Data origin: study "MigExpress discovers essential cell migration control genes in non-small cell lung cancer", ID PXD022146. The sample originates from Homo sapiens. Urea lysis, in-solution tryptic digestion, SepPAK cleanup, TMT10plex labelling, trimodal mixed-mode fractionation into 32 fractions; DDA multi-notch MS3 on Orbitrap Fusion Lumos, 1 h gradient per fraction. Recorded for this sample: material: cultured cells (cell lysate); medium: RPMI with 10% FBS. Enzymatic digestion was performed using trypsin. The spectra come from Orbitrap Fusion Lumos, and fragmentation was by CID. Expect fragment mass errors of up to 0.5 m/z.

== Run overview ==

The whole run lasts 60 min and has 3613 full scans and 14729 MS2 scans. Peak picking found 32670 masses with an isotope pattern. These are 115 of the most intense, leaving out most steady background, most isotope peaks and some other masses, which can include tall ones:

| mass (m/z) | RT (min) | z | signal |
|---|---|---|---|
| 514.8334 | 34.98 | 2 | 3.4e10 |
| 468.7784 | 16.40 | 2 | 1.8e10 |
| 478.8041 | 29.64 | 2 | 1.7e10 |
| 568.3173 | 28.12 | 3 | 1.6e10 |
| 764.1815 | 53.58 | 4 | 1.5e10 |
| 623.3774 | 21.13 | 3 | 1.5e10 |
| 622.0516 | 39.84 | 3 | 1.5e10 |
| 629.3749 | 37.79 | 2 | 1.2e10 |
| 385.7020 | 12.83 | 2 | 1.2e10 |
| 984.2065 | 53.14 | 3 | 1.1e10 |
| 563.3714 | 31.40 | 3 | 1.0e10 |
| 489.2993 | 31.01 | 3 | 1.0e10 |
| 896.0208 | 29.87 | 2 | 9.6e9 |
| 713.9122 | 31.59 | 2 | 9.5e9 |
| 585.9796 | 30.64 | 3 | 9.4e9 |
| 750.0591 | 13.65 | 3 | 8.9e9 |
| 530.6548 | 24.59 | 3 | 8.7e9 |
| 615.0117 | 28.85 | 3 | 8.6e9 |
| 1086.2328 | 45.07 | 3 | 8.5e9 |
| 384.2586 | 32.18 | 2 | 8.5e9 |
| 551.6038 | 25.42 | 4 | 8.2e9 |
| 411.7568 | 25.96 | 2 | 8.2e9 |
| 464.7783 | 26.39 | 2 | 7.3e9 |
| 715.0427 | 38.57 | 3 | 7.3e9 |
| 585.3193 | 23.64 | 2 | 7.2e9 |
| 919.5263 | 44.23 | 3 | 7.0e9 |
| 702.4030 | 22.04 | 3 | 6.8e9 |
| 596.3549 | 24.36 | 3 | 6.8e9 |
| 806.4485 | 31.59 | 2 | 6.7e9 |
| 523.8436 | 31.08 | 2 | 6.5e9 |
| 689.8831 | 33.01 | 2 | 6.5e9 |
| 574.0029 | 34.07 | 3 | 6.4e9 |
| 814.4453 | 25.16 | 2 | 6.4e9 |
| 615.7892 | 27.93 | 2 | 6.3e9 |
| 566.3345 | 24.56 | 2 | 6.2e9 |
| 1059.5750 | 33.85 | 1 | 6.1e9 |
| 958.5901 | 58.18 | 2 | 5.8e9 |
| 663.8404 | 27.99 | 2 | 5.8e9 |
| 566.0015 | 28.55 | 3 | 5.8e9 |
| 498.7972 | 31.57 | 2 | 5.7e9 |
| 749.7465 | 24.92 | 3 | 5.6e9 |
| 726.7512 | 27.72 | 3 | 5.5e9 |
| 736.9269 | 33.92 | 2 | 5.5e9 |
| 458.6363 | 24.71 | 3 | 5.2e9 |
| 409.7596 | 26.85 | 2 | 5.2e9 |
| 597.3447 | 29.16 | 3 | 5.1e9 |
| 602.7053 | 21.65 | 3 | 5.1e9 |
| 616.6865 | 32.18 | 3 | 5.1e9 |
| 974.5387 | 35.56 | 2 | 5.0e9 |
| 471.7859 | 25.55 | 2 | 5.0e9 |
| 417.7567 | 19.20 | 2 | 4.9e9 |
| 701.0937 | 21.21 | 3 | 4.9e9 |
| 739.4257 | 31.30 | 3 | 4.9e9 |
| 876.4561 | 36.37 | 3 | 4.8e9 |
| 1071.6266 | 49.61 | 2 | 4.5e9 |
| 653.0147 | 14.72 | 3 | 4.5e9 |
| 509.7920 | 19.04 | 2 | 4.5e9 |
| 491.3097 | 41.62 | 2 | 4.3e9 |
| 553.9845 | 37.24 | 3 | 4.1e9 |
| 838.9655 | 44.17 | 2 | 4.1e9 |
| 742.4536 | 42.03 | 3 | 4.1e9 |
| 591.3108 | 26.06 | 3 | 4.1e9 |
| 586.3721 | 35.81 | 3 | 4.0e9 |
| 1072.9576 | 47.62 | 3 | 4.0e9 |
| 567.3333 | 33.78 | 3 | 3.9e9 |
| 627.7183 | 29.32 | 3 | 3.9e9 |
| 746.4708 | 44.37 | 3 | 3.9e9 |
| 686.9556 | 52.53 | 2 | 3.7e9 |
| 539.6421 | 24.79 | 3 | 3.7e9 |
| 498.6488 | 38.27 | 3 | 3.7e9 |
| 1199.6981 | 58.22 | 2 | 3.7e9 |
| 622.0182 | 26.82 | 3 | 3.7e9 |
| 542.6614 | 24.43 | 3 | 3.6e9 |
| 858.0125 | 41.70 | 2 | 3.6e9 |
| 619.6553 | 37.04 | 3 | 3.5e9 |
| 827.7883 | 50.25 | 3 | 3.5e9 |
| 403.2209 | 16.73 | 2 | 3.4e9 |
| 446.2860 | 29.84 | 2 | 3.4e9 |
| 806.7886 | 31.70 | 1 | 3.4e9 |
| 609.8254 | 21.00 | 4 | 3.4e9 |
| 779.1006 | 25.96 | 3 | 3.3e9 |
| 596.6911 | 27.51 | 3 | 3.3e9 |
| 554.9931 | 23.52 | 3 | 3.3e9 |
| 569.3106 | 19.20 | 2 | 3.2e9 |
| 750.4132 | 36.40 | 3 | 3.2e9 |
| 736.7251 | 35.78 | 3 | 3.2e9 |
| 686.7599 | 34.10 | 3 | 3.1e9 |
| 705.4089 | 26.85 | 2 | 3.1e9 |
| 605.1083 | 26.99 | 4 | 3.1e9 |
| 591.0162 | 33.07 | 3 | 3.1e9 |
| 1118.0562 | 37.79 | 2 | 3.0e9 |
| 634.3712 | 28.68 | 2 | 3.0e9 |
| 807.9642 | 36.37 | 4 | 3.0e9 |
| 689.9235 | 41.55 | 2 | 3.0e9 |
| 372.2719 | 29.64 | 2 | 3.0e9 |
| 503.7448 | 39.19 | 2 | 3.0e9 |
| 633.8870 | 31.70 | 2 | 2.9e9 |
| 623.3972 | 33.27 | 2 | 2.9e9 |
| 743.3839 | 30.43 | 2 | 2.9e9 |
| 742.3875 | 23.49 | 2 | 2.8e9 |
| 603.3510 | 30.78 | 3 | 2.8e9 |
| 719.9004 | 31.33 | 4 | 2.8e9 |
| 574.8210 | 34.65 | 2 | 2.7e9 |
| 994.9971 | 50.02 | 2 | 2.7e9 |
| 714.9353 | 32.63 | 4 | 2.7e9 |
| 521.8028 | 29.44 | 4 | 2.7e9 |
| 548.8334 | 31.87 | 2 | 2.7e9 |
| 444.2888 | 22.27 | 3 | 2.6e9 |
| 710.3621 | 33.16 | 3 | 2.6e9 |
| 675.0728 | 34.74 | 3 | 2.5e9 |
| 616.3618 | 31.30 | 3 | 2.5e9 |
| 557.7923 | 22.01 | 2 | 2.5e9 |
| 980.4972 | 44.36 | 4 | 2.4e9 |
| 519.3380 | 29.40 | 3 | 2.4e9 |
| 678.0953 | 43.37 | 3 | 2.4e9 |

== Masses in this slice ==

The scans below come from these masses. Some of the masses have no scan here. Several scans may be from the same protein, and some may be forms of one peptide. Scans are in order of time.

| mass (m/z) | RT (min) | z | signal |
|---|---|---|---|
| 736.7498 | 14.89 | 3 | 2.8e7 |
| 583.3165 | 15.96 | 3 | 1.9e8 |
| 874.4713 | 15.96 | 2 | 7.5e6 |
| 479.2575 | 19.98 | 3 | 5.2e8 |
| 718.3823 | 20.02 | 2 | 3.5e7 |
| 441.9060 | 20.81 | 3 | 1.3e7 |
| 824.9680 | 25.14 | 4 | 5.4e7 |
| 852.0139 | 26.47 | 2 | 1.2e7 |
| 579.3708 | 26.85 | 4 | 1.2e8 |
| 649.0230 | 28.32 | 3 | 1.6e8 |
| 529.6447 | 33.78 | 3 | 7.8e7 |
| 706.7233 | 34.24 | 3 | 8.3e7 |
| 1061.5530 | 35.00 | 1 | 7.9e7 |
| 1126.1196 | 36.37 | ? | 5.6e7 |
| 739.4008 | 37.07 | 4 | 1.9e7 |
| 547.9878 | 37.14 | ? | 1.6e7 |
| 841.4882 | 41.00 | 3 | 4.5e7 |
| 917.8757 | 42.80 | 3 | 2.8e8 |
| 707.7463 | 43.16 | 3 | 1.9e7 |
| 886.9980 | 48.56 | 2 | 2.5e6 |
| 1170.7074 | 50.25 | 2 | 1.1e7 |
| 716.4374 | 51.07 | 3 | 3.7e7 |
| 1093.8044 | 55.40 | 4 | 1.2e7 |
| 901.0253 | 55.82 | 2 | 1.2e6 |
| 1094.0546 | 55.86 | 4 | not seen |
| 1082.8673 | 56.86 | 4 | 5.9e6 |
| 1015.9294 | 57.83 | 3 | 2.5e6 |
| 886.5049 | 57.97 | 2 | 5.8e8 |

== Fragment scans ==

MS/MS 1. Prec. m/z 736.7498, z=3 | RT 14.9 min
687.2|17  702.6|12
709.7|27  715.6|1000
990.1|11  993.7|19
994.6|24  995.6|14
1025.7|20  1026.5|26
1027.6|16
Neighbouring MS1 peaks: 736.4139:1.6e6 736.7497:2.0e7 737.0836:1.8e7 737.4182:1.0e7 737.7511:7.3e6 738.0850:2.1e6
Leading candidate: (+229.16)-AQM(+15.99)ASAGQGK(+229.16)EEAVK(+229.16) (0.60)
Protein: Myosin-14 (MYH14, Q7Z406), if the peptide is right
Matched peaks: none made

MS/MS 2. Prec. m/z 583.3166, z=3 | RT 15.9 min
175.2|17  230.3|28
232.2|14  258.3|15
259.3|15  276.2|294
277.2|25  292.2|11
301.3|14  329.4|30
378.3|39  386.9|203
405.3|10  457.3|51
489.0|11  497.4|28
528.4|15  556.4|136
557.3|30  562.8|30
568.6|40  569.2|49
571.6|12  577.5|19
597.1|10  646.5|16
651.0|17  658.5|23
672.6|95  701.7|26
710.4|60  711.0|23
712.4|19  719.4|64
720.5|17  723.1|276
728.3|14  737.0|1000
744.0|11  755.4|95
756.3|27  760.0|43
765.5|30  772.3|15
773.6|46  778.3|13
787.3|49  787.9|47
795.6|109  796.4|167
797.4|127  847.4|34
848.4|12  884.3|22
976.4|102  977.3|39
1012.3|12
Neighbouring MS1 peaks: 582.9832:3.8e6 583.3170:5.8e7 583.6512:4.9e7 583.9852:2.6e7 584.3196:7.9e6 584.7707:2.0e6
Leading candidate: (+229.16)-VQVYQEPNRETR (0.99)
Protein: Phosphoribosyl pyrophosphate synthase-associated protein 2 (PRPSAP2, O60256)
Matched peaks: 276.2 [y2]; 329.4 [b1]; 386.9 [y6^2+]; 457.3 [b2]; 556.4 [b3]; 557.3 [b3 isotope]; 672.6 [b9^2+]; 710.4 [y11^2+]; 719.4 [b4]; 720.5 [b4 isotope]; 737.0 [b10^2+]; 755.4 [y6-NH3]; 756.3 [y6-NH3 isotope]; 847.4 [b5]; 848.4 [b5 isotope]; 976.4 [b6]; 977.3 [b6 isotope]

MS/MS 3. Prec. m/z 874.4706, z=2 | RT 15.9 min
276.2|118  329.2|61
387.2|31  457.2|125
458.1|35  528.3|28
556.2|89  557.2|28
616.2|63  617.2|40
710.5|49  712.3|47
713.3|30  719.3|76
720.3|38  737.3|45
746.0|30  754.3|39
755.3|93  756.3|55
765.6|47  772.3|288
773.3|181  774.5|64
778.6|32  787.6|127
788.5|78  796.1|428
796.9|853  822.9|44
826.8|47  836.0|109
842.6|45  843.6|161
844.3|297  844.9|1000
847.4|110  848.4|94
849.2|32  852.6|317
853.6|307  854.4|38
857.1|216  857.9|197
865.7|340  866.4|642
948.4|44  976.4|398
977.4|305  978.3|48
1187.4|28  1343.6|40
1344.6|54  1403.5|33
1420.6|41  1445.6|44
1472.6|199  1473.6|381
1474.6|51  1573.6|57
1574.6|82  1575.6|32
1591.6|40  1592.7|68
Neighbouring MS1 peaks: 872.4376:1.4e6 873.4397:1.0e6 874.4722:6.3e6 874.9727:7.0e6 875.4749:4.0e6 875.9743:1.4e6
The same neutral mass as scan 2, at another charge and at about the same time. Shared peaks include scan 2's b1, b2, b3, b4, b5, b6 and y2.
Leading candidate: (+229.16)-VQVYQEPNRETR (0.99)
Protein: Phosphoribosyl pyrophosphate synthase-associated protein 2 (PRPSAP2, O60256)
Matched peaks: 276.2 [y2]; 329.2 [b1]; 457.2 [b2]; 458.1 [b2 isotope]; 528.3 [a3]; 556.2 [b3]; 557.2 [b3 isotope]; 719.3 [b4]; 720.3 [b4 isotope]; 754.3 [y6-H2O]; 755.3 [y6-NH3]; 756.3 [y6-NH3 isotope]; 772.3 [y6]; 773.3 [y6 isotope]; 787.6 [b11^2+]; 847.4 [b5]; 865.7 [p-H2O^2+]; 866.4 [p-NH3^2+]; 948.4 [a6]; 976.4 [b6]; 977.4 [b6 isotope]; 1343.6 [b9]; 1472.6 [b10]; 1573.6 [b11]

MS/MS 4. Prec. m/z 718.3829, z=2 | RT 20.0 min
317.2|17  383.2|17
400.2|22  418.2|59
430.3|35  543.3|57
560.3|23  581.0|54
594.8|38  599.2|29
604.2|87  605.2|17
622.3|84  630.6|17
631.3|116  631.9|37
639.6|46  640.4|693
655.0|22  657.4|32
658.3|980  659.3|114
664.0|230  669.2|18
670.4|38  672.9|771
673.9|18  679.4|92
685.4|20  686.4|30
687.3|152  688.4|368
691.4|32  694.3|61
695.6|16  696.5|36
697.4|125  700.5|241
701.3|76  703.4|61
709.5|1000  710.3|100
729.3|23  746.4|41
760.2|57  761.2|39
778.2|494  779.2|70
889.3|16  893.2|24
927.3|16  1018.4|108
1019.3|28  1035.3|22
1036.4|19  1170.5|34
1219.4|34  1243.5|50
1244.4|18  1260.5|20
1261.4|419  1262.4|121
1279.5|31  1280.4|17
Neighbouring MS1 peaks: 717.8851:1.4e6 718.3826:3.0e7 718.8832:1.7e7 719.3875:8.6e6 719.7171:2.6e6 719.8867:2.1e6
Leading candidate: (+229.16)-SLLDAC(+57.02)ESRR (0.99)
Protein: Spectrin beta chain, non-erythrocytic 1 (SPTBN1, Q01082)
Matched peaks: 400.2 [y3-H2O]; 418.2 [y3]; 430.3 [b2]; 543.3 [b3]; 560.3 [y9^2+]; 622.3 [b9-H2O^2+]; 631.3 [b9^2+]; 640.4 [b4-H2O]; 658.3 [b4]; 659.3 [b4 isotope]; 709.5 [p-H2O^2+]; 729.3 [b5]; 760.2 [y6-H2O]; 778.2 [y6]; 779.2 [y6 isotope]; 893.2 [y7]; 1018.4 [b7]; 1019.3 [b7 isotope]; 1243.5 [b9-H2O]; 1244.4 [b9-H2O isotope]; 1261.4 [b9]; 1262.4 [b9 isotope]

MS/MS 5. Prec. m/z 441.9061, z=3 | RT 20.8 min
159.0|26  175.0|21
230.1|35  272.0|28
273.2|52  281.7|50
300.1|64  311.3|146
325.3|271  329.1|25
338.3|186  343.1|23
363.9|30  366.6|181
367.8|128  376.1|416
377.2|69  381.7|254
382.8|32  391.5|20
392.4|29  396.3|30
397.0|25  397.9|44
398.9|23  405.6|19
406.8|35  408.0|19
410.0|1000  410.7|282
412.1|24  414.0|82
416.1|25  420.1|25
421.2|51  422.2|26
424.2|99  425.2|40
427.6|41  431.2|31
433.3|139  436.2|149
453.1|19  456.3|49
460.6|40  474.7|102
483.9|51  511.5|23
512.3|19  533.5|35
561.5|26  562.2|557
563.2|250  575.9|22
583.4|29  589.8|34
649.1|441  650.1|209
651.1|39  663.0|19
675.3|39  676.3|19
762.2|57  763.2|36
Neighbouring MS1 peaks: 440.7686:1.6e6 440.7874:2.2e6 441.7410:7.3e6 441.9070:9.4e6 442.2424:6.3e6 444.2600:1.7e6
Leading candidate: unknown

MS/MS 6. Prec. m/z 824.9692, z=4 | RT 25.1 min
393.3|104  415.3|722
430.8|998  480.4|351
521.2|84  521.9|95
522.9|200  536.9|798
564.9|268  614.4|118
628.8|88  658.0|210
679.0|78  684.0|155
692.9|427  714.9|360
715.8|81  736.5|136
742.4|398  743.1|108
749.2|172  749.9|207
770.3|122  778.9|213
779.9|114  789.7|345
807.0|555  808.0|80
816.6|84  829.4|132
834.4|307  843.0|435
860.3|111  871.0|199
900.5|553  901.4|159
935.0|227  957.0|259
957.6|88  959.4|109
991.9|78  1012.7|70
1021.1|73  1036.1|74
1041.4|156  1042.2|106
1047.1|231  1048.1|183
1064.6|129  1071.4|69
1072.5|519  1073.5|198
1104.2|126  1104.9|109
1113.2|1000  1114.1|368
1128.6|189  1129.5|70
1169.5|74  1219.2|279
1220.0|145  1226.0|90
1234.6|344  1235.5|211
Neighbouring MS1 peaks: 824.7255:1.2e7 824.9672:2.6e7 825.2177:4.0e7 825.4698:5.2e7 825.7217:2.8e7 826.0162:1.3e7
Leading candidate: (+229.16)-K(+229.16)GTDVLPSQIDQQNSVSPDTPVRK(+229.16) (0.99)
Protein: Ligand-dependent nuclear receptor-interacting factor 1 (LRIF1, Q5T3J3)
Matched peaks: 415.3 [y5^2+]; 430.8 [b4^2+]; 480.4 [b5^2+]; 536.9 [b6^2+]; 564.9 [y8^2+]; 614.4 [y3-NH3 or y9^2+]; 628.8 [b8^2+]; 658.0 [y10^2+]; 692.9 [b9^2+]; 714.9 [y11^2+]; 742.4 [y18^3+]; 778.9 [y12^2+]; 807.0 [b11^2+]; 829.4 [y5]; 843.0 [y13^2+]; 860.3 [b4]; 871.0 [b12^2+]; 900.5 [y14^2+]; 935.0 [b13^2+]; 957.0 [y15^2+]; 959.4 [b5]; 991.9 [b14^2+]; 1021.1 [y16^2+]; 1064.6 [y17^2+]; 1072.5 [b6]; 1073.5 [b6 isotope]; 1113.2 [y18^2+]; 1128.6 [y8 or b17^2+]; 1219.2 [y20^2+]; 1234.6 [b19^2+]

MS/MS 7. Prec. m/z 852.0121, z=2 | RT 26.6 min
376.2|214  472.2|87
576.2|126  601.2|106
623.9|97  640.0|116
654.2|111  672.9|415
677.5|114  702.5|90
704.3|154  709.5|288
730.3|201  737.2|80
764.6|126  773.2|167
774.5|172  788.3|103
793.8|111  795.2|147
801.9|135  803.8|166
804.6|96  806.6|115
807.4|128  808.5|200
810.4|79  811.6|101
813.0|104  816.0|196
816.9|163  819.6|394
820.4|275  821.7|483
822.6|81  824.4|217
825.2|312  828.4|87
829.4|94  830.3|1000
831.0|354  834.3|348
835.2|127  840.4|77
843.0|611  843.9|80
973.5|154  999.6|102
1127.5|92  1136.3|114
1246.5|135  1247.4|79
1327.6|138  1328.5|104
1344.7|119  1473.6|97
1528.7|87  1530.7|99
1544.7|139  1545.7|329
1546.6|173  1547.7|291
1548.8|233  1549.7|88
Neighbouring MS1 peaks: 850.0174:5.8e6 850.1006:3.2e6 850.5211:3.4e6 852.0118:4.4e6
Leading candidate: (+229.16)-ELEELRQTVK(+229.16) (0.99)
Protein: Nuclear mitotic apparatus protein 1 (NUMA1, Q14980)
Matched peaks: 376.2 [y1]; 472.2 [b2]; 576.2 [y3]; 601.2 [b3]; 672.9 [y9^2+]; 704.3 [y4]; 730.3 [b4]; 843.0 [p-H2O^2+]; 973.5 [y6]; 999.6 [b6]; 1127.5 [b7]; 1327.6 [b9]; 1328.5 [b9 isotope]; 1344.7 [y9]

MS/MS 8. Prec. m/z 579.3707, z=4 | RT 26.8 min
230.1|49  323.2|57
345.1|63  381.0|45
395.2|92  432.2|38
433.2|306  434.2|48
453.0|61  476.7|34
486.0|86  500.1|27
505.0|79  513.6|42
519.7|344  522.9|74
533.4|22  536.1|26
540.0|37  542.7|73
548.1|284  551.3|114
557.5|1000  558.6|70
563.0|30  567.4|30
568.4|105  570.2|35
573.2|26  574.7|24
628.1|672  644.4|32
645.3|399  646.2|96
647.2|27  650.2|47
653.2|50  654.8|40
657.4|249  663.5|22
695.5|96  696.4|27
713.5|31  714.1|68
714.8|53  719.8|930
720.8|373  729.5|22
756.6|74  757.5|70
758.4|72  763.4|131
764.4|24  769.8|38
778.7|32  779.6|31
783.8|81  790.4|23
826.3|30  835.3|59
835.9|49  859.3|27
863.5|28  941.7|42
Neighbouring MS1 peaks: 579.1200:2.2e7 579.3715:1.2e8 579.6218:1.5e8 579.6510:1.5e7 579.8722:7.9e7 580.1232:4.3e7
Leading candidate: (+229.16)-DSK(+229.16)PIK(+229.16)VTLPDGK(+229.16) (0.99)
Protein: Threonine--tRNA ligase 1, cytoplasmic (TARS1, P26639)
Matched peaks: 345.1 [b1]; 395.2 [b3^2+]; 432.2 [b2]; 433.2 [y2]; 434.2 [y2 isotope]; 486.0 [b7^3+]; 519.7 [b8^3+]; 548.1 [y3]; 557.5 [b9^3+]; 628.1 [b11^3+]; 645.3 [y4]; 646.2 [y4 isotope]; 657.4 [y12^3+]; 758.4 [y5]; 763.4 [y10^2+]

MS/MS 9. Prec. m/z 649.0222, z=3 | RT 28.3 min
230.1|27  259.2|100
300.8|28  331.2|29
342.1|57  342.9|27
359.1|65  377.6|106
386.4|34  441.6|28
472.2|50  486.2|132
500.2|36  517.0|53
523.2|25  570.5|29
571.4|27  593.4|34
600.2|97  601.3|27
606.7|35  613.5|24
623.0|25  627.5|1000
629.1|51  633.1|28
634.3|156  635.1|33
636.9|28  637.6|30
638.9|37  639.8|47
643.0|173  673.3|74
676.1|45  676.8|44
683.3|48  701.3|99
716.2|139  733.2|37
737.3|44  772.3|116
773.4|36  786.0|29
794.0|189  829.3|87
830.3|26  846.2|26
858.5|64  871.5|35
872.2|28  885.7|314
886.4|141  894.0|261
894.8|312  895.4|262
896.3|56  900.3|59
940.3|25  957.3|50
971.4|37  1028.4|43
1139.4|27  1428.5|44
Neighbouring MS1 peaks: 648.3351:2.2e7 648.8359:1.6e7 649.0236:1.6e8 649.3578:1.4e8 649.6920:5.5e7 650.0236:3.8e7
Leading candidate: (+229.16)-ELQTAQAQLSEWRR (0.99)
Protein: Myosin-14 (MYH14, Q7Z406)
Matched peaks: 259.2 [y3^2+]; 359.1 [b1]; 472.2 [b2]; 486.2 [b7^2+]; 500.2 [y3-NH3]; 523.2 [y8^2+]; 600.2 [b3]; 601.3 [b3 isotope]; 606.7 [b9^2+]; 643.0 [p-H2O^3+]; 683.3 [b4-H2O]; 701.3 [b4]; 716.2 [y5-NH3]; 733.2 [y5]; 737.3 [y12^2+]; 772.3 [b5]; 773.4 [b5 isotope]; 794.0 [y13^2+]; 829.3 [y6-NH3]; 830.3 [y6-NH3 isotope]; 885.7 [b13^2+]; 900.3 [b6]; 971.4 [b7]; 1428.5 [b11]

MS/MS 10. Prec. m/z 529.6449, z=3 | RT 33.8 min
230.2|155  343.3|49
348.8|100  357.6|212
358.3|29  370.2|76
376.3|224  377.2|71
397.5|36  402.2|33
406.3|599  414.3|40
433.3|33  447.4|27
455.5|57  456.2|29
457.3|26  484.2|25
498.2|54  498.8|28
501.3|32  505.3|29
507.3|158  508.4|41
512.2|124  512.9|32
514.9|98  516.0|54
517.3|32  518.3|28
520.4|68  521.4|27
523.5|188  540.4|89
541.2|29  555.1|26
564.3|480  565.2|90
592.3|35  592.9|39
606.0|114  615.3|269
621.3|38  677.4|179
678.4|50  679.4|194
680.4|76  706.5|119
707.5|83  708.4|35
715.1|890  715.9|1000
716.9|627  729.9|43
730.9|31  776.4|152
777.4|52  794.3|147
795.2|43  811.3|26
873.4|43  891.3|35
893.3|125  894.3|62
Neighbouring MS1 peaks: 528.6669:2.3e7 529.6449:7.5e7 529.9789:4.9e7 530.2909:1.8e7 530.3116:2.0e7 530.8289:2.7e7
Leading candidate: (+229.16)-FYRDVLGMK(+229.16) (0.99)
Protein: Glyoxalase domain-containing protein 4 (GLOD4, Q9HC38)
Matched peaks: 348.8 [b3^2+]; 358.3 [y1-H2O]; 376.3 [y1]; 406.3 [b4^2+]; 507.3 [y2]; 508.4 [y2 isotope]; 512.2 [b6^2+ or a2]; 564.3 [y3]; 565.2 [y3 isotope]; 606.0 [y8^2+]; 677.4 [y4]; 679.4 [b3-NH3]; 680.4 [b3-NH3 isotope]; 776.4 [y5]; 777.4 [y5 isotope]

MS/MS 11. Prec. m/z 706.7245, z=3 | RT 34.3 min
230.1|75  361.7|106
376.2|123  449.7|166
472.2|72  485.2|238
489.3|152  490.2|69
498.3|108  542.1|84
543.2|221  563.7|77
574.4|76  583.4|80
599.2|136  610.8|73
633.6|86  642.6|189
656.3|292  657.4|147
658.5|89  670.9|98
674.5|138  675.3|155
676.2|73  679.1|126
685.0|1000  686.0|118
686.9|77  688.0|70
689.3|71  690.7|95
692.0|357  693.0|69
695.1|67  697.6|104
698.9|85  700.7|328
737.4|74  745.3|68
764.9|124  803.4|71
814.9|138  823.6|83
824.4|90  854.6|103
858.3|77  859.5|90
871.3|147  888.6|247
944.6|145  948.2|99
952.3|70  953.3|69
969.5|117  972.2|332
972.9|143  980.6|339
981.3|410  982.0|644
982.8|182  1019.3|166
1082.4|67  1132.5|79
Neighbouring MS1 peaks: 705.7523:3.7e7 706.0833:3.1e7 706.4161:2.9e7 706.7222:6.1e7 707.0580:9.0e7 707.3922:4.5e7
Leading candidate: (+229.16)-IEAINQAIANEYEVRR (0.99)
Protein: Protein FAM98A (FAM98A, Q8NCA5)
Matched peaks: 361.7 [y5^2+]; 472.2 [b2]; 543.2 [b3]; 610.8 [y10^2+]; 656.3 [b4]; 657.4 [b4 isotope]; 675.3 [y11^2+]; 700.7 [p-H2O^3+]; 888.6 [y15^2+]; 969.5 [b7]; 972.2 [b15^2+]; 1132.5 [y9-NH3]

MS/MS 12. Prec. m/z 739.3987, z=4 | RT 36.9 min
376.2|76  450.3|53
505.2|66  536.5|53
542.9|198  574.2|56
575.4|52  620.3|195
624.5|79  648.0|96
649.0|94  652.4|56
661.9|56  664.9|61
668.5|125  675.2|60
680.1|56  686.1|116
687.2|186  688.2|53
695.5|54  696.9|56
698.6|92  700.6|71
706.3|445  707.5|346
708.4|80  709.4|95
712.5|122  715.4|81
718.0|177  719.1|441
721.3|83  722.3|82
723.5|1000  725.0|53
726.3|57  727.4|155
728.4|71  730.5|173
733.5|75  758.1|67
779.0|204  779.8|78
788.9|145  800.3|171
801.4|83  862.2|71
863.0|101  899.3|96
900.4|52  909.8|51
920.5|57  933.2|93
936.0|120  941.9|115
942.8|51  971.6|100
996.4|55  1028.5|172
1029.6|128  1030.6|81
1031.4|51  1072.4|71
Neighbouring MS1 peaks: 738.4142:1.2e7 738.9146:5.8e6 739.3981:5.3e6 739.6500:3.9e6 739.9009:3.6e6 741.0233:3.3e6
Leading candidate: (+229.16)-TDGALLVNAM(+15.99)FFK(+229.16)PHW(+31.99)DEK(+229.16) (0.85)
Protein: Serpin H1 (SERPINH1, P50454)
Matched peaks: 376.2 [y1]; 505.2 [y2]; 542.9 [b9^2+]; 574.2 [b4]; 620.3 [y3]; 686.1 [y12^3+]; 687.2 [b5]; 688.2 [b5 isotope]; 706.3 [b15^3+]; 715.4 [y7^2+]; 719.1 [y13^3+]; 800.3 [b6]; 801.4 [b6 isotope]; 899.3 [b7]; 900.4 [b7 isotope]; 936.0 [y10^2+]; 941.9 [b13^2+]; 971.6 [y11^2+]; 996.4 [b8-NH3]; 1028.5 [y12^2+]; 1072.4 [y6]

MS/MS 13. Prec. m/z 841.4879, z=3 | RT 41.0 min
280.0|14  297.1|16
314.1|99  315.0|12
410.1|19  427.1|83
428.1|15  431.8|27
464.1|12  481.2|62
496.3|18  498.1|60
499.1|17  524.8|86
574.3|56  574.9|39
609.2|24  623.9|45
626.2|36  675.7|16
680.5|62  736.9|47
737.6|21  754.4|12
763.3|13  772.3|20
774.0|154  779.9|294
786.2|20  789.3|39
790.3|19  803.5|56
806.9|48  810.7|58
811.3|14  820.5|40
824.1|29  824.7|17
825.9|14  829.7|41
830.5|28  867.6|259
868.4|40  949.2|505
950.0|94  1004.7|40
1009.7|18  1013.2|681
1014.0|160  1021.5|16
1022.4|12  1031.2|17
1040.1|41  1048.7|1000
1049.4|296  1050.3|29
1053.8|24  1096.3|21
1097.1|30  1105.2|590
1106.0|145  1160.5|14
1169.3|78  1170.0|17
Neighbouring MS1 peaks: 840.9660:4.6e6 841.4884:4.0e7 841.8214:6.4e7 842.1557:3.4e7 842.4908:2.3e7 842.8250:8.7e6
Leading candidate: NAQLAQYNFILVVGEK(+229.16)EK(+229.16) (0.99)
Protein: Threonine--tRNA ligase 1, cytoplasmic (TARS1, P26639) (or a close relative)
Matched peaks: 314.1 [b3]; 427.1 [b4]; 428.1 [b4 isotope]; 431.8 [y3^2+]; 481.2 [b5-NH3]; 498.1 [b5]; 499.1 [b5 isotope]; 524.8 [y5^2+]; 574.3 [y6^2+]; 609.2 [b6-NH3]; 623.9 [y7^2+]; 626.2 [b6]; 680.5 [y8^2+]; 736.9 [y9^2+]; 779.9 [y16^3+]; 789.3 [b7]; 790.3 [b7 isotope]; 810.7 [y10^2+]; 867.6 [y11^2+]; 949.2 [y12^2+]; 1013.2 [y13^2+]; 1048.7 [y5 or y14^2+]; 1105.2 [y15^2+]; 1169.3 [y16^2+]

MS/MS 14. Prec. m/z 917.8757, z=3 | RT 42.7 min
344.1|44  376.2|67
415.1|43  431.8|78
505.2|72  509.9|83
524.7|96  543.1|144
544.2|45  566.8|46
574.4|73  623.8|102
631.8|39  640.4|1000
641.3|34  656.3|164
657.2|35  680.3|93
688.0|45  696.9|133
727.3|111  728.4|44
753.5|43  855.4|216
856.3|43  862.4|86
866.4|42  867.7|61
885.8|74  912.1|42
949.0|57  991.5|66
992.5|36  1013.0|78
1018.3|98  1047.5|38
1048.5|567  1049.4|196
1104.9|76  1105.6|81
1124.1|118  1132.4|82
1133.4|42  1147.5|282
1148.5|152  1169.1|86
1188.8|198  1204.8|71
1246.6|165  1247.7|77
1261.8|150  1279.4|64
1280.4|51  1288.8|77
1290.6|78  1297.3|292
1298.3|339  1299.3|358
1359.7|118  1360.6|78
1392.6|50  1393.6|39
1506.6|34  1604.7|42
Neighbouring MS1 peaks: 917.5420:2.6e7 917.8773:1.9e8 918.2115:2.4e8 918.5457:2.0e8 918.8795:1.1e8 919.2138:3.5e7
Against scan 13, the neutral mass is about 229.16 Da heavier. Shared peaks include that scan's y6^2+, y7^2+, y8^2+, y11^2+, y12^2+, y13^2+, y15^2+ and y16^2+. Moved by the same mass: that scan's b3 to 543.1, b4 to 656.3, b5 to 727.3, b6 to 855.4, b7 to 1018.3.
Leading candidate: (+229.16)-NAQLAQYNFILVVGEK(+229.16)EK(+229.16) (0.99)
Protein: Threonine--tRNA ligase 1, cytoplasmic (TARS1, P26639) (or a close relative)
Matched peaks: 344.1 [b1]; 376.2 [y1]; 415.1 [b2]; 431.8 [y3^2+]; 505.2 [y2]; 509.9 [b7^2+]; 524.7 [y5^2+]; 543.1 [b3]; 544.2 [b3 isotope]; 574.4 [y6^2+]; 623.8 [y7^2+]; 640.4 [b9^2+]; 656.3 [b4]; 657.2 [b4 isotope]; 680.3 [y8^2+]; 696.9 [b10^2+]; 727.3 [b5]; 728.4 [b5 isotope]; 753.5 [b11^2+]; 855.4 [b6]; 856.3 [b6 isotope]; 862.4 [y3]; 867.7 [y11^2+]; 949.0 [y12^2+]; 991.5 [y4]; 992.5 [y4 isotope]; 1013.0 [y13^2+]; 1018.3 [b7]; 1048.5 [y5]; 1049.4 [y5 isotope]; 1105.6 [y15^2+]; 1124.1 [b16^2+]; 1132.4 [b8]; 1133.4 [b8 isotope]; 1147.5 [y6]; 1148.5 [y6 isotope]; 1169.1 [y16^2+]; 1188.8 [b17^2+]; 1204.8 [y17^2+]; 1246.6 [y7]; 1247.7 [y7 isotope]; 1279.4 [b9]; 1280.4 [b9 isotope]; 1359.7 [y8]; 1360.6 [y8 isotope]; 1392.6 [b10]; 1393.6 [b10 isotope]; 1604.7 [b12]

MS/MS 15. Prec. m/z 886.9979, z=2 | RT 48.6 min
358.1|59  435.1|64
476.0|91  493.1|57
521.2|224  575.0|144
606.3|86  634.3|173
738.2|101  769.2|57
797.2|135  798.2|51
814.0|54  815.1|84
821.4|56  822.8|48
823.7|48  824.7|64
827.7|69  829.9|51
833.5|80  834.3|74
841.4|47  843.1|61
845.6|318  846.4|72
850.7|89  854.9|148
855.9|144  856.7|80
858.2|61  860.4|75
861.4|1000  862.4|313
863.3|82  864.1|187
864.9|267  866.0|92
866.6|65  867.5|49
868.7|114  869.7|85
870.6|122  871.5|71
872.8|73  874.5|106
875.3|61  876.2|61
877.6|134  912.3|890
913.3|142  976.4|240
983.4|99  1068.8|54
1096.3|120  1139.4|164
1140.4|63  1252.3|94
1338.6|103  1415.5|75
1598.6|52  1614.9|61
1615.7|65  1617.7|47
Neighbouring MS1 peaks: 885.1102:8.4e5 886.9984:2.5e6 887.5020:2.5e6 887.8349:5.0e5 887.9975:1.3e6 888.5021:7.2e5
Leading candidate: (+229.16)-GAYIYN(+0.98)ALIEFIR (0.99)
Protein: Threonine--tRNA ligase 1, cytoplasmic (TARS1, P26639)
Matched peaks: 358.1 [b2]; 435.1 [y3]; 493.1 [a3]; 521.2 [b3]; 606.3 [a4]; 634.3 [b4]; 769.2 [a5]; 797.2 [b5]; 798.2 [b5 isotope]; 861.4 [y7]; 862.4 [y7 isotope]; 877.6 [p-H2O^2+]; 912.3 [b6]; 913.3 [b6 isotope]; 976.4 [y8]; 983.4 [b7]; 1096.3 [b8]; 1139.4 [y9]; 1140.4 [y9 isotope]; 1338.6 [b10]; 1598.6 [b12]

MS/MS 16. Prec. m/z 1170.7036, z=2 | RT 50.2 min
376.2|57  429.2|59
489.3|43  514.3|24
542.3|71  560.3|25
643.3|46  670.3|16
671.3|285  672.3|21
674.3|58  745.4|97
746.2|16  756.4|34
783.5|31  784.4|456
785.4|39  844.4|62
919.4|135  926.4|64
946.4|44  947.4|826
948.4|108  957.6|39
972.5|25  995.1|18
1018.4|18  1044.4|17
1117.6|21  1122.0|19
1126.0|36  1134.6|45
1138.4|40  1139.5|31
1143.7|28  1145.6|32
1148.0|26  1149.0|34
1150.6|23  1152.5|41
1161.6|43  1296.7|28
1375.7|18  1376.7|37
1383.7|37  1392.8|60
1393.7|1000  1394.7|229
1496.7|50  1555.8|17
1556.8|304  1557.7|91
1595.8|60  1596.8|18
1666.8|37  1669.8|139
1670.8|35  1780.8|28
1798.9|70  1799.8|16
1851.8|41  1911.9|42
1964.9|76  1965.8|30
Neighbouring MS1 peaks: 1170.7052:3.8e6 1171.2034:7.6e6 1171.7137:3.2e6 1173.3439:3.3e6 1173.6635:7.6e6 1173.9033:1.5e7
Leading candidate: (+229.16)-AQLELYPEPLLVANAIK(+229.16) (0.99)
Protein: Hyccin (HYCC1, Q9BYI3)
Matched peaks: 376.2 [y1]; 429.2 [b2]; 489.3 [y2]; 514.3 [a3]; 560.3 [y3]; 643.3 [a4]; 671.3 [b4]; 672.3 [b4 isotope]; 674.3 [y4]; 745.4 [y5]; 746.2 [y5 isotope]; 756.4 [a5]; 784.4 [b5]; 785.4 [b5 isotope]; 844.4 [y6]; 919.4 [a6]; 947.4 [b6]; 948.4 [b6 isotope]; 957.6 [y7]; 1044.4 [b7]; 1150.6 [y9-NH3]; 1161.6 [p-H2O^2+]; 1296.7 [y10]; 1375.7 [y11-H2O]; 1376.7 [y11-NH3]; 1383.7 [b10]; 1393.7 [y11]; 1394.7 [y11 isotope]; 1496.7 [b11]; 1556.8 [y12]; 1557.7 [y12 isotope]; 1595.8 [b12]; 1596.8 [b12 isotope]; 1666.8 [b13]; 1669.8 [y13]; 1670.8 [y13 isotope]; 1780.8 [b14]; 1798.9 [y14]; 1799.8 [y14 isotope]; 1851.8 [b15]; 1911.9 [y15]; 1964.9 [b16]; 1965.8 [b16 isotope]

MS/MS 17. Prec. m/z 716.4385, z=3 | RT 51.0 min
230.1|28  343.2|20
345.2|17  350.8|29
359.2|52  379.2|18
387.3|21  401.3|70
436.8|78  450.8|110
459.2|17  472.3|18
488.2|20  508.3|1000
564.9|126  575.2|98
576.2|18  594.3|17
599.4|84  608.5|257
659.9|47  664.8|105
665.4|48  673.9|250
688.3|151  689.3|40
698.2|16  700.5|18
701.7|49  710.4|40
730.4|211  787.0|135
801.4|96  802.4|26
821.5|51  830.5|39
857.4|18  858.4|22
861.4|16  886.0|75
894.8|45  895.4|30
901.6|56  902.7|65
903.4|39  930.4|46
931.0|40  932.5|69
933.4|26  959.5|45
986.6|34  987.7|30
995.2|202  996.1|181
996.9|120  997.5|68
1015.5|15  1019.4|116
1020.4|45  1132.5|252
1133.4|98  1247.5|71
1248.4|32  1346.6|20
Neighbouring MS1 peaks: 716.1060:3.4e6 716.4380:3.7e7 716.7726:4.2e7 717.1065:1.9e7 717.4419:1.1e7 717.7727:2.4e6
Leading candidate: (+229.16)-IK(+229.16)TVDISMILSEAIR (0.99)
Protein: Phosphoribosyl pyrophosphate synthase-associated protein 2 (PRPSAP2, O60256)
Matched peaks: 343.2 [b1]; 350.8 [b2^2+]; 359.2 [y3]; 450.8 [b4^2+]; 488.2 [y4]; 508.3 [b5^2+]; 564.9 [b6^2+]; 575.2 [y5]; 576.2 [y5 isotope]; 599.4 [b7-H2O^2+]; 608.5 [b7^2+]; 664.8 [b8-H2O^2+ or y12-H2O^2+]; 673.9 [y12^2+ or b8^2+]; 688.3 [y6]; 689.3 [y6 isotope]; 700.5 [b2]; 730.4 [b9^2+]; 787.0 [b10^2+]; 801.4 [y7 or b3]; 821.5 [b11-H2O^2+]; 830.5 [b11^2+]; 886.0 [b12-H2O^2+]; 895.4 [b12^2+]; 903.4 [y14^2+]; 930.4 [b13^2+]; 932.5 [y8]; 933.4 [y8 isotope]; 997.5 [b5-H2O]; 1015.5 [b5]; 1019.4 [y9]; 1020.4 [y9 isotope]; 1132.5 [y10]; 1133.4 [y10 isotope]; 1247.5 [y11]; 1248.4 [y11 isotope]; 1346.6 [y12]

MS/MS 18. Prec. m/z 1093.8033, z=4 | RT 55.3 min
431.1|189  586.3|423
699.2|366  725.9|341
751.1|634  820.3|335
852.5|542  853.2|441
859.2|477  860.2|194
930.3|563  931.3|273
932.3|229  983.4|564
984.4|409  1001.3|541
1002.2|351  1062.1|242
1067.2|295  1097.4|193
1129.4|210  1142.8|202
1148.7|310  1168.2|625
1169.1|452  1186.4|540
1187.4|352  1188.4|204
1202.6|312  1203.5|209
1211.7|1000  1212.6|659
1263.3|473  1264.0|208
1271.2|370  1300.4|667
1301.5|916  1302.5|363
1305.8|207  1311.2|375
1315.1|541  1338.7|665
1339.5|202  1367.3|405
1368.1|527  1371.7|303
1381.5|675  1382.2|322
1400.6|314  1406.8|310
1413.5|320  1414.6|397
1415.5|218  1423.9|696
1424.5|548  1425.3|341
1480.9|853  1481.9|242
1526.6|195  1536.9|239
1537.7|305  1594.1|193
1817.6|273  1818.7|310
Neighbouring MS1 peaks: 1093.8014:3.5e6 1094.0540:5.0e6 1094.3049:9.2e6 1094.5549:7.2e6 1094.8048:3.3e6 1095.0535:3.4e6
Leading candidate: (+229.16)-LQDAYYIFQEMADK(+229.16)C(+57.02)SPTLLLLNGQAAC(+57.02)HMAQGR (0.99)
Protein: Coatomer subunit epsilon (COPE, O14579)
Matched peaks: 431.1 [y4]; 586.3 [b3]; 699.2 [y6]; 820.3 [b5]; 852.5 [y21^3+]; 859.2 [y7]; 860.2 [y7 isotope]; 930.3 [y8]; 931.3 [y8 isotope]; 983.4 [b6]; 984.4 [b6 isotope]; 1001.3 [y9]; 1002.2 [y9 isotope]; 1129.4 [y10]; 1168.2 [b15^2+]; 1186.4 [y11]; 1187.4 [y11 isotope]; 1211.7 [b16^2+]; 1271.2 [b29^3+]; 1300.4 [y12]; 1301.5 [y32^3+ or b18-H2O^2+]; 1367.3 [b19^2+]; 1371.7 [b9 or y23^2+]; 1413.5 [y13]; 1423.9 [b20^2+]; 1526.6 [y14]; 1536.9 [b22^2+]; 1594.1 [b23^2+]; 1817.6 [b13]; 1818.7 [b13 isotope]

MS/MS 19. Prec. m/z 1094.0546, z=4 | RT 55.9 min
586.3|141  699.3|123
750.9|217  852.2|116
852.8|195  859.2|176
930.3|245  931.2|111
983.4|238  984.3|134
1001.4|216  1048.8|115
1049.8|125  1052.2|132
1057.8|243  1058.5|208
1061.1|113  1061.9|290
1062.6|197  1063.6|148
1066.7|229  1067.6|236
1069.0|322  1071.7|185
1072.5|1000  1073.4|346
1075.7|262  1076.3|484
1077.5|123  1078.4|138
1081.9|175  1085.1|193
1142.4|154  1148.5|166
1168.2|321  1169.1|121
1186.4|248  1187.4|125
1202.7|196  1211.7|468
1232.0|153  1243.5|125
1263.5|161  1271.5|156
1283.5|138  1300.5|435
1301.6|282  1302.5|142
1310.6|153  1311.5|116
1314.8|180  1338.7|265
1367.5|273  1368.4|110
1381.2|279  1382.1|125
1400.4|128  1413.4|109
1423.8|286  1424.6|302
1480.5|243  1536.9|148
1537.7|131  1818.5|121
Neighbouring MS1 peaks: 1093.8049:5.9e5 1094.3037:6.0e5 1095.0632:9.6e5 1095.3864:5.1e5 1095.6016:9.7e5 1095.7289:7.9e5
Leading candidate: (+229.16)-LQDAYYIFQEMADK(+229.16)C(+57.02)SPTLLLLNGQAAC(+57.02)HMAQGR selected as M+1 (0.95)
Protein: Coatomer subunit epsilon (COPE, O14579)
Matched peaks: 586.3 [b3]; 699.3 [y6]; 859.2 [y7]; 930.3 [y8]; 931.2 [y8 isotope]; 983.4 [b6]; 1001.4 [y9]; 1078.4 [b7-H2O]; 1168.2 [b15^2+]; 1186.4 [y11]; 1187.4 [y11 isotope]; 1211.7 [b16^2+]; 1243.5 [b8]; 1283.5 [y12-NH3]; 1300.5 [y12]; 1301.6 [y12 isotope]; 1310.6 [b18^2+]; 1381.2 [b32^3+]; 1413.4 [y13]; 1423.8 [b20^2+]; 1480.5 [b21^2+]; 1536.9 [b22^2+]

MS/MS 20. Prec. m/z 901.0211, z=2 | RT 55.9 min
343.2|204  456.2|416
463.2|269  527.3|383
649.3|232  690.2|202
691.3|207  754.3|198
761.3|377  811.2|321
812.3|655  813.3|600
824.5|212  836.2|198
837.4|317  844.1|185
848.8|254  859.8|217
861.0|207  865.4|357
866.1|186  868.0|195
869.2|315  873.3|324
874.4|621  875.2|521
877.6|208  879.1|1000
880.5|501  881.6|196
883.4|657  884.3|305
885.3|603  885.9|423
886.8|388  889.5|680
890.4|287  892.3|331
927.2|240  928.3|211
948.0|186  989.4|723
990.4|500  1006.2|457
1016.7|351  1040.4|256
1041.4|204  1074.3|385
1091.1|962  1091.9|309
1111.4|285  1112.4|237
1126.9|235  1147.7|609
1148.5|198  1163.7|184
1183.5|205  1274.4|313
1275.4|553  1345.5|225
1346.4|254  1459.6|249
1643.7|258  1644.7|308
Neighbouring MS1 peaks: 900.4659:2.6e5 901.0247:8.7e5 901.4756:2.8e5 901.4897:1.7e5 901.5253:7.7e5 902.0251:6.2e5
Leading candidate: (+229.16)-LLAYALDYWSK(+229.16) (0.99)
Protein: Pantothenate kinase 2, mitochondrial (PANK2, Q9BZ23) (or a close relative)
Matched peaks: 343.2 [b1]; 456.2 [b2]; 463.2 [y2]; 527.3 [b3]; 649.3 [y3]; 690.2 [b4]; 761.3 [b5]; 812.3 [y4]; 874.4 [b6]; 927.2 [y5]; 989.4 [b7]; 990.4 [b7 isotope]; 1040.4 [y6]; 1041.4 [y6 isotope]; 1111.4 [y7]; 1112.4 [y7 isotope]; 1274.4 [y8]; 1345.5 [y9]

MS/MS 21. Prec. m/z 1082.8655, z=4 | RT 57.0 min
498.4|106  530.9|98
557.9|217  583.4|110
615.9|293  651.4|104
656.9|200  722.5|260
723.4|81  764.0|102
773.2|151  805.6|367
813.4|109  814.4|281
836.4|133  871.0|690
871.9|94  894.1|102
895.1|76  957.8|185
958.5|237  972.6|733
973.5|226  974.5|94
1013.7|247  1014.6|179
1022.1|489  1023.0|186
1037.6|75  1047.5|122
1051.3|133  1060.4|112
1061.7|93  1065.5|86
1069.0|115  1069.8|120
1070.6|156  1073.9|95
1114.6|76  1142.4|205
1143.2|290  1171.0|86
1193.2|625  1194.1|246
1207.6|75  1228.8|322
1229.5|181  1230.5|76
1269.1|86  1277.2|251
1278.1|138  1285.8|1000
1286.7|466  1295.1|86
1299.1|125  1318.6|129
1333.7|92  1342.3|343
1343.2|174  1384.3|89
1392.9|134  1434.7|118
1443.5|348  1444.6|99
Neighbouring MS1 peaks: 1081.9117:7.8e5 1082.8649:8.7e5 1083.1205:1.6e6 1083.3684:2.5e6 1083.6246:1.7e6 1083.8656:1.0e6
Leading candidate: (+229.16)-LTAQVASLTSELTTLNATIQQQDQELAGLK(+229.16)QQAK(+229.16) (0.99)
Protein: Nuclear mitotic apparatus protein 1 (NUMA1, Q14980)
Matched peaks: 530.9 [y5^2+]; 615.9 [y7^2+]; 651.4 [y8^2+]; 813.4 [b6]; 894.1 [y12^2+]; 972.6 [b17^2+]; 1013.7 [b8]; 1014.6 [b8 isotope]; 1022.1 [y14^2+]; 1070.6 [b19-H2O^2+]; 1114.6 [b9]; 1193.2 [y17^2+]; 1207.6 [b21^2+]; 1228.8 [y18^2+]; 1229.5 [y30^3+]; 1285.8 [y19^2+]; 1342.3 [y20^2+]; 1392.9 [y21^2+]; 1443.5 [y22^2+]

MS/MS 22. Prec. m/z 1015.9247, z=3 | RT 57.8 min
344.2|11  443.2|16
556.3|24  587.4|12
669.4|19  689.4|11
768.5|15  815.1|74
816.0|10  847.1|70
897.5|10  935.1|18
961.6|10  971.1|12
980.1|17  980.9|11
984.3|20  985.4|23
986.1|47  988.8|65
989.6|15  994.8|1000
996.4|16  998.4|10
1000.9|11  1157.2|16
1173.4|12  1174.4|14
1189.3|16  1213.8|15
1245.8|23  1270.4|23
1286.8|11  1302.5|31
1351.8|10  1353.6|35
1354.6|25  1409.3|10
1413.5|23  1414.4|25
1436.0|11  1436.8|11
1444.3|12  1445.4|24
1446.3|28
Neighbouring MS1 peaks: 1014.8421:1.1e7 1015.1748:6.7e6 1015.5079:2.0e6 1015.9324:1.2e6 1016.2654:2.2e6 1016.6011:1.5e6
Leading candidate: (+229.16)-NVLIVEDIIDTGK(+229.16)TM(+15.99)QTLLSLVR (0.90)
Protein: Hypoxanthine-guanine phosphoribosyltransferase (HPRT1, P00492)
Matched peaks: 556.3 [b3]; 847.1 [y13^2+]; 1245.8 [y20^2+]; 1302.5 [y21^2+]; 1353.6 [b10]; 1354.6 [b10 isotope]

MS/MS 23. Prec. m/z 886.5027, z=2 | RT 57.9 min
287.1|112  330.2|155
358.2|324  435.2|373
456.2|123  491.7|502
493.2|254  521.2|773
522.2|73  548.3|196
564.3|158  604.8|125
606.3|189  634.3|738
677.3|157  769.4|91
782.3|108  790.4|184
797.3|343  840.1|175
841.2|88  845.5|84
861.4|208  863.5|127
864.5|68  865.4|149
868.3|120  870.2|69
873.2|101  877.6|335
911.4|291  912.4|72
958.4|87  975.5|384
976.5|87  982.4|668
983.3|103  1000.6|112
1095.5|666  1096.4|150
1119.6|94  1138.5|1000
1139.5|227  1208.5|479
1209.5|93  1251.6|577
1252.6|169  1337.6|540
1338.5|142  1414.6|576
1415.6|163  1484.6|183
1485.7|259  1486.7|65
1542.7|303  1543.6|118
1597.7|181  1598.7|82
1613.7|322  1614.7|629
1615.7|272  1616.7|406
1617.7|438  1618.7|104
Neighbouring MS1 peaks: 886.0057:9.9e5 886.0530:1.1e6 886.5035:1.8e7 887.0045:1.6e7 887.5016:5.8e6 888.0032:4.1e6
Against scan 15, the neutral mass is about 0.99 Da lighter. The peaks in common include that scan's b2, b3, b4, b5, y3 and y7.
Leading candidate: (+229.16)-GAYIYNALIEFIR (0.99)
Protein: Threonine--tRNA ligase 1, cytoplasmic (TARS1, P26639)
Matched peaks: 287.1 [b1]; 330.2 [a2]; 358.2 [b2]; 435.2 [y3]; 493.2 [a3]; 521.2 [b3]; 522.2 [b3 isotope]; 564.3 [y4]; 606.3 [a4]; 634.3 [b4]; 677.3 [y5]; 769.4 [a5]; 790.4 [y6]; 797.3 [b5]; 861.4 [y7]; 877.6 [p-H2O^2+]; 911.4 [b6]; 912.4 [b6 isotope]; 958.4 [y8-NH3]; 975.5 [y8]; 976.5 [y8 isotope]; 982.4 [b7]; 983.3 [b7 isotope]; 1095.5 [b8]; 1096.4 [b8 isotope]; 1138.5 [y9]; 1139.5 [y9 isotope]; 1208.5 [b9]; 1209.5 [b9 isotope]; 1251.6 [y10]; 1252.6 [y10 isotope]; 1337.6 [b10]; 1338.5 [b10 isotope]; 1414.6 [y11]; 1415.6 [y11 isotope]; 1484.6 [b11]; 1485.7 [y12]; 1486.7 [y12 isotope]; 1597.7 [b12]; 1598.7 [b12 isotope]

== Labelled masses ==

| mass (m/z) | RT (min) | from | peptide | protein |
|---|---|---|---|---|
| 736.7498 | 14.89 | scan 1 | (+229.16)-AQM(+15.99)ASAGQGK(+229.16)EEAVK(+229.16) (uncertain) | MYH14, if the peptide is right |
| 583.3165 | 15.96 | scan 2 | (+229.16)-VQVYQEPNRETR | PRPSAP2 |
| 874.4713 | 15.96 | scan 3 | (+229.16)-VQVYQEPNRETR | PRPSAP2 |
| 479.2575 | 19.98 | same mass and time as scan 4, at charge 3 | (+229.16)-SLLDAC(+57.02)ESRR | SPTBN1 |
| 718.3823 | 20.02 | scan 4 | (+229.16)-SLLDAC(+57.02)ESRR | SPTBN1 |
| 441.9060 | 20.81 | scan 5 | unknown | - |
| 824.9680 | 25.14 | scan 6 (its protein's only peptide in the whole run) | (+229.16)-K(+229.16)GTDVLPSQIDQQNSVSPDTPVRK(+229.16) | LRIF1 (rests on one peptide) |
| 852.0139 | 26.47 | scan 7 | (+229.16)-ELEELRQTVK(+229.16) | NUMA1 |
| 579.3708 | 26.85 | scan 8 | (+229.16)-DSK(+229.16)PIK(+229.16)VTLPDGK(+229.16) | TARS1 |
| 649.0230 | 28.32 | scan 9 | (+229.16)-ELQTAQAQLSEWRR | MYH14 |
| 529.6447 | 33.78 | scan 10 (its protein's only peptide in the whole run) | (+229.16)-FYRDVLGMK(+229.16) | GLOD4 (rests on one peptide) |
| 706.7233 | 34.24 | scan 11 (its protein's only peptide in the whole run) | (+229.16)-IEAINQAIANEYEVRR | FAM98A (rests on one peptide) |
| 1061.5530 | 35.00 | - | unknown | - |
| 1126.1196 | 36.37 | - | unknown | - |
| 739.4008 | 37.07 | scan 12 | (+229.16)-TDGALLVNAM(+15.99)FFK(+229.16)PHW(+31.99)DEK(+229.16) | SERPINH1 |
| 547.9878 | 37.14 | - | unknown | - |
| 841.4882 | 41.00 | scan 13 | NAQLAQYNFILVVGEK(+229.16)EK(+229.16) | TARS1 (or a close relative) |
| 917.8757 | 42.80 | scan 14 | (+229.16)-NAQLAQYNFILVVGEK(+229.16)EK(+229.16) | TARS1 (or a close relative) |
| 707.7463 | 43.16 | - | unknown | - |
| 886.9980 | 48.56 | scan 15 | (+229.16)-GAYIYN(+0.98)ALIEFIR | TARS1 |
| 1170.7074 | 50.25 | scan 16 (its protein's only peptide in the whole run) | (+229.16)-AQLELYPEPLLVANAIK(+229.16) | HYCC1 (rests on one peptide) |
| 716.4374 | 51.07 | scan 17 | (+229.16)-IK(+229.16)TVDISMILSEAIR | PRPSAP2 |
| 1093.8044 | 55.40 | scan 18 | (+229.16)-LQDAYYIFQEMADK(+229.16)C(+57.02)SPTLLLLNGQAAC(+57.02)HMAQGR | COPE |
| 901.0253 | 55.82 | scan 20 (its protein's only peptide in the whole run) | (+229.16)-LLAYALDYWSK(+229.16) | PANK2 (or a close relative) (rests on one peptide) |
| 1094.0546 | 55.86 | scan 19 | (+229.16)-LQDAYYIFQEMADK(+229.16)C(+57.02)SPTLLLLNGQAAC(+57.02)HMAQGR selected as M+1 | COPE |
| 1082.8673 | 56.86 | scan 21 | (+229.16)-LTAQVASLTSELTTLNATIQQQDQELAGLK(+229.16)QQAK(+229.16) | NUMA1 |
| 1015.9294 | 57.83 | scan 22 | (+229.16)-NVLIVEDIIDTGK(+229.16)TM(+15.99)QTLLSLVR | HPRT1 |
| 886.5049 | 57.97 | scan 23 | (+229.16)-GAYIYNALIEFIR | TARS1 |

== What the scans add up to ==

- Scans 2, 3 and 17: 2 peptides of Phosphoribosyl pyrophosphate synthase-associated protein 2 (PRPSAP2, O60256). These scans cover residues 49-60 and 336-350 of its 369 residues.
- Scans 7 and 21: 2 peptides of Nuclear mitotic apparatus protein 1 (NUMA1, Q14980). These scans cover residues 496-529 and 1079-1088 of its 2115 residues.
- Scans 8, 13, 14, 15 and 23: 3 peptides of Threonine--tRNA ligase 1, cytoplasmic (TARS1, P26639). These scans cover residues 79-91, 349-361 and 664-681 of its 723 residues. 1 of the peptides could also come from a close relative.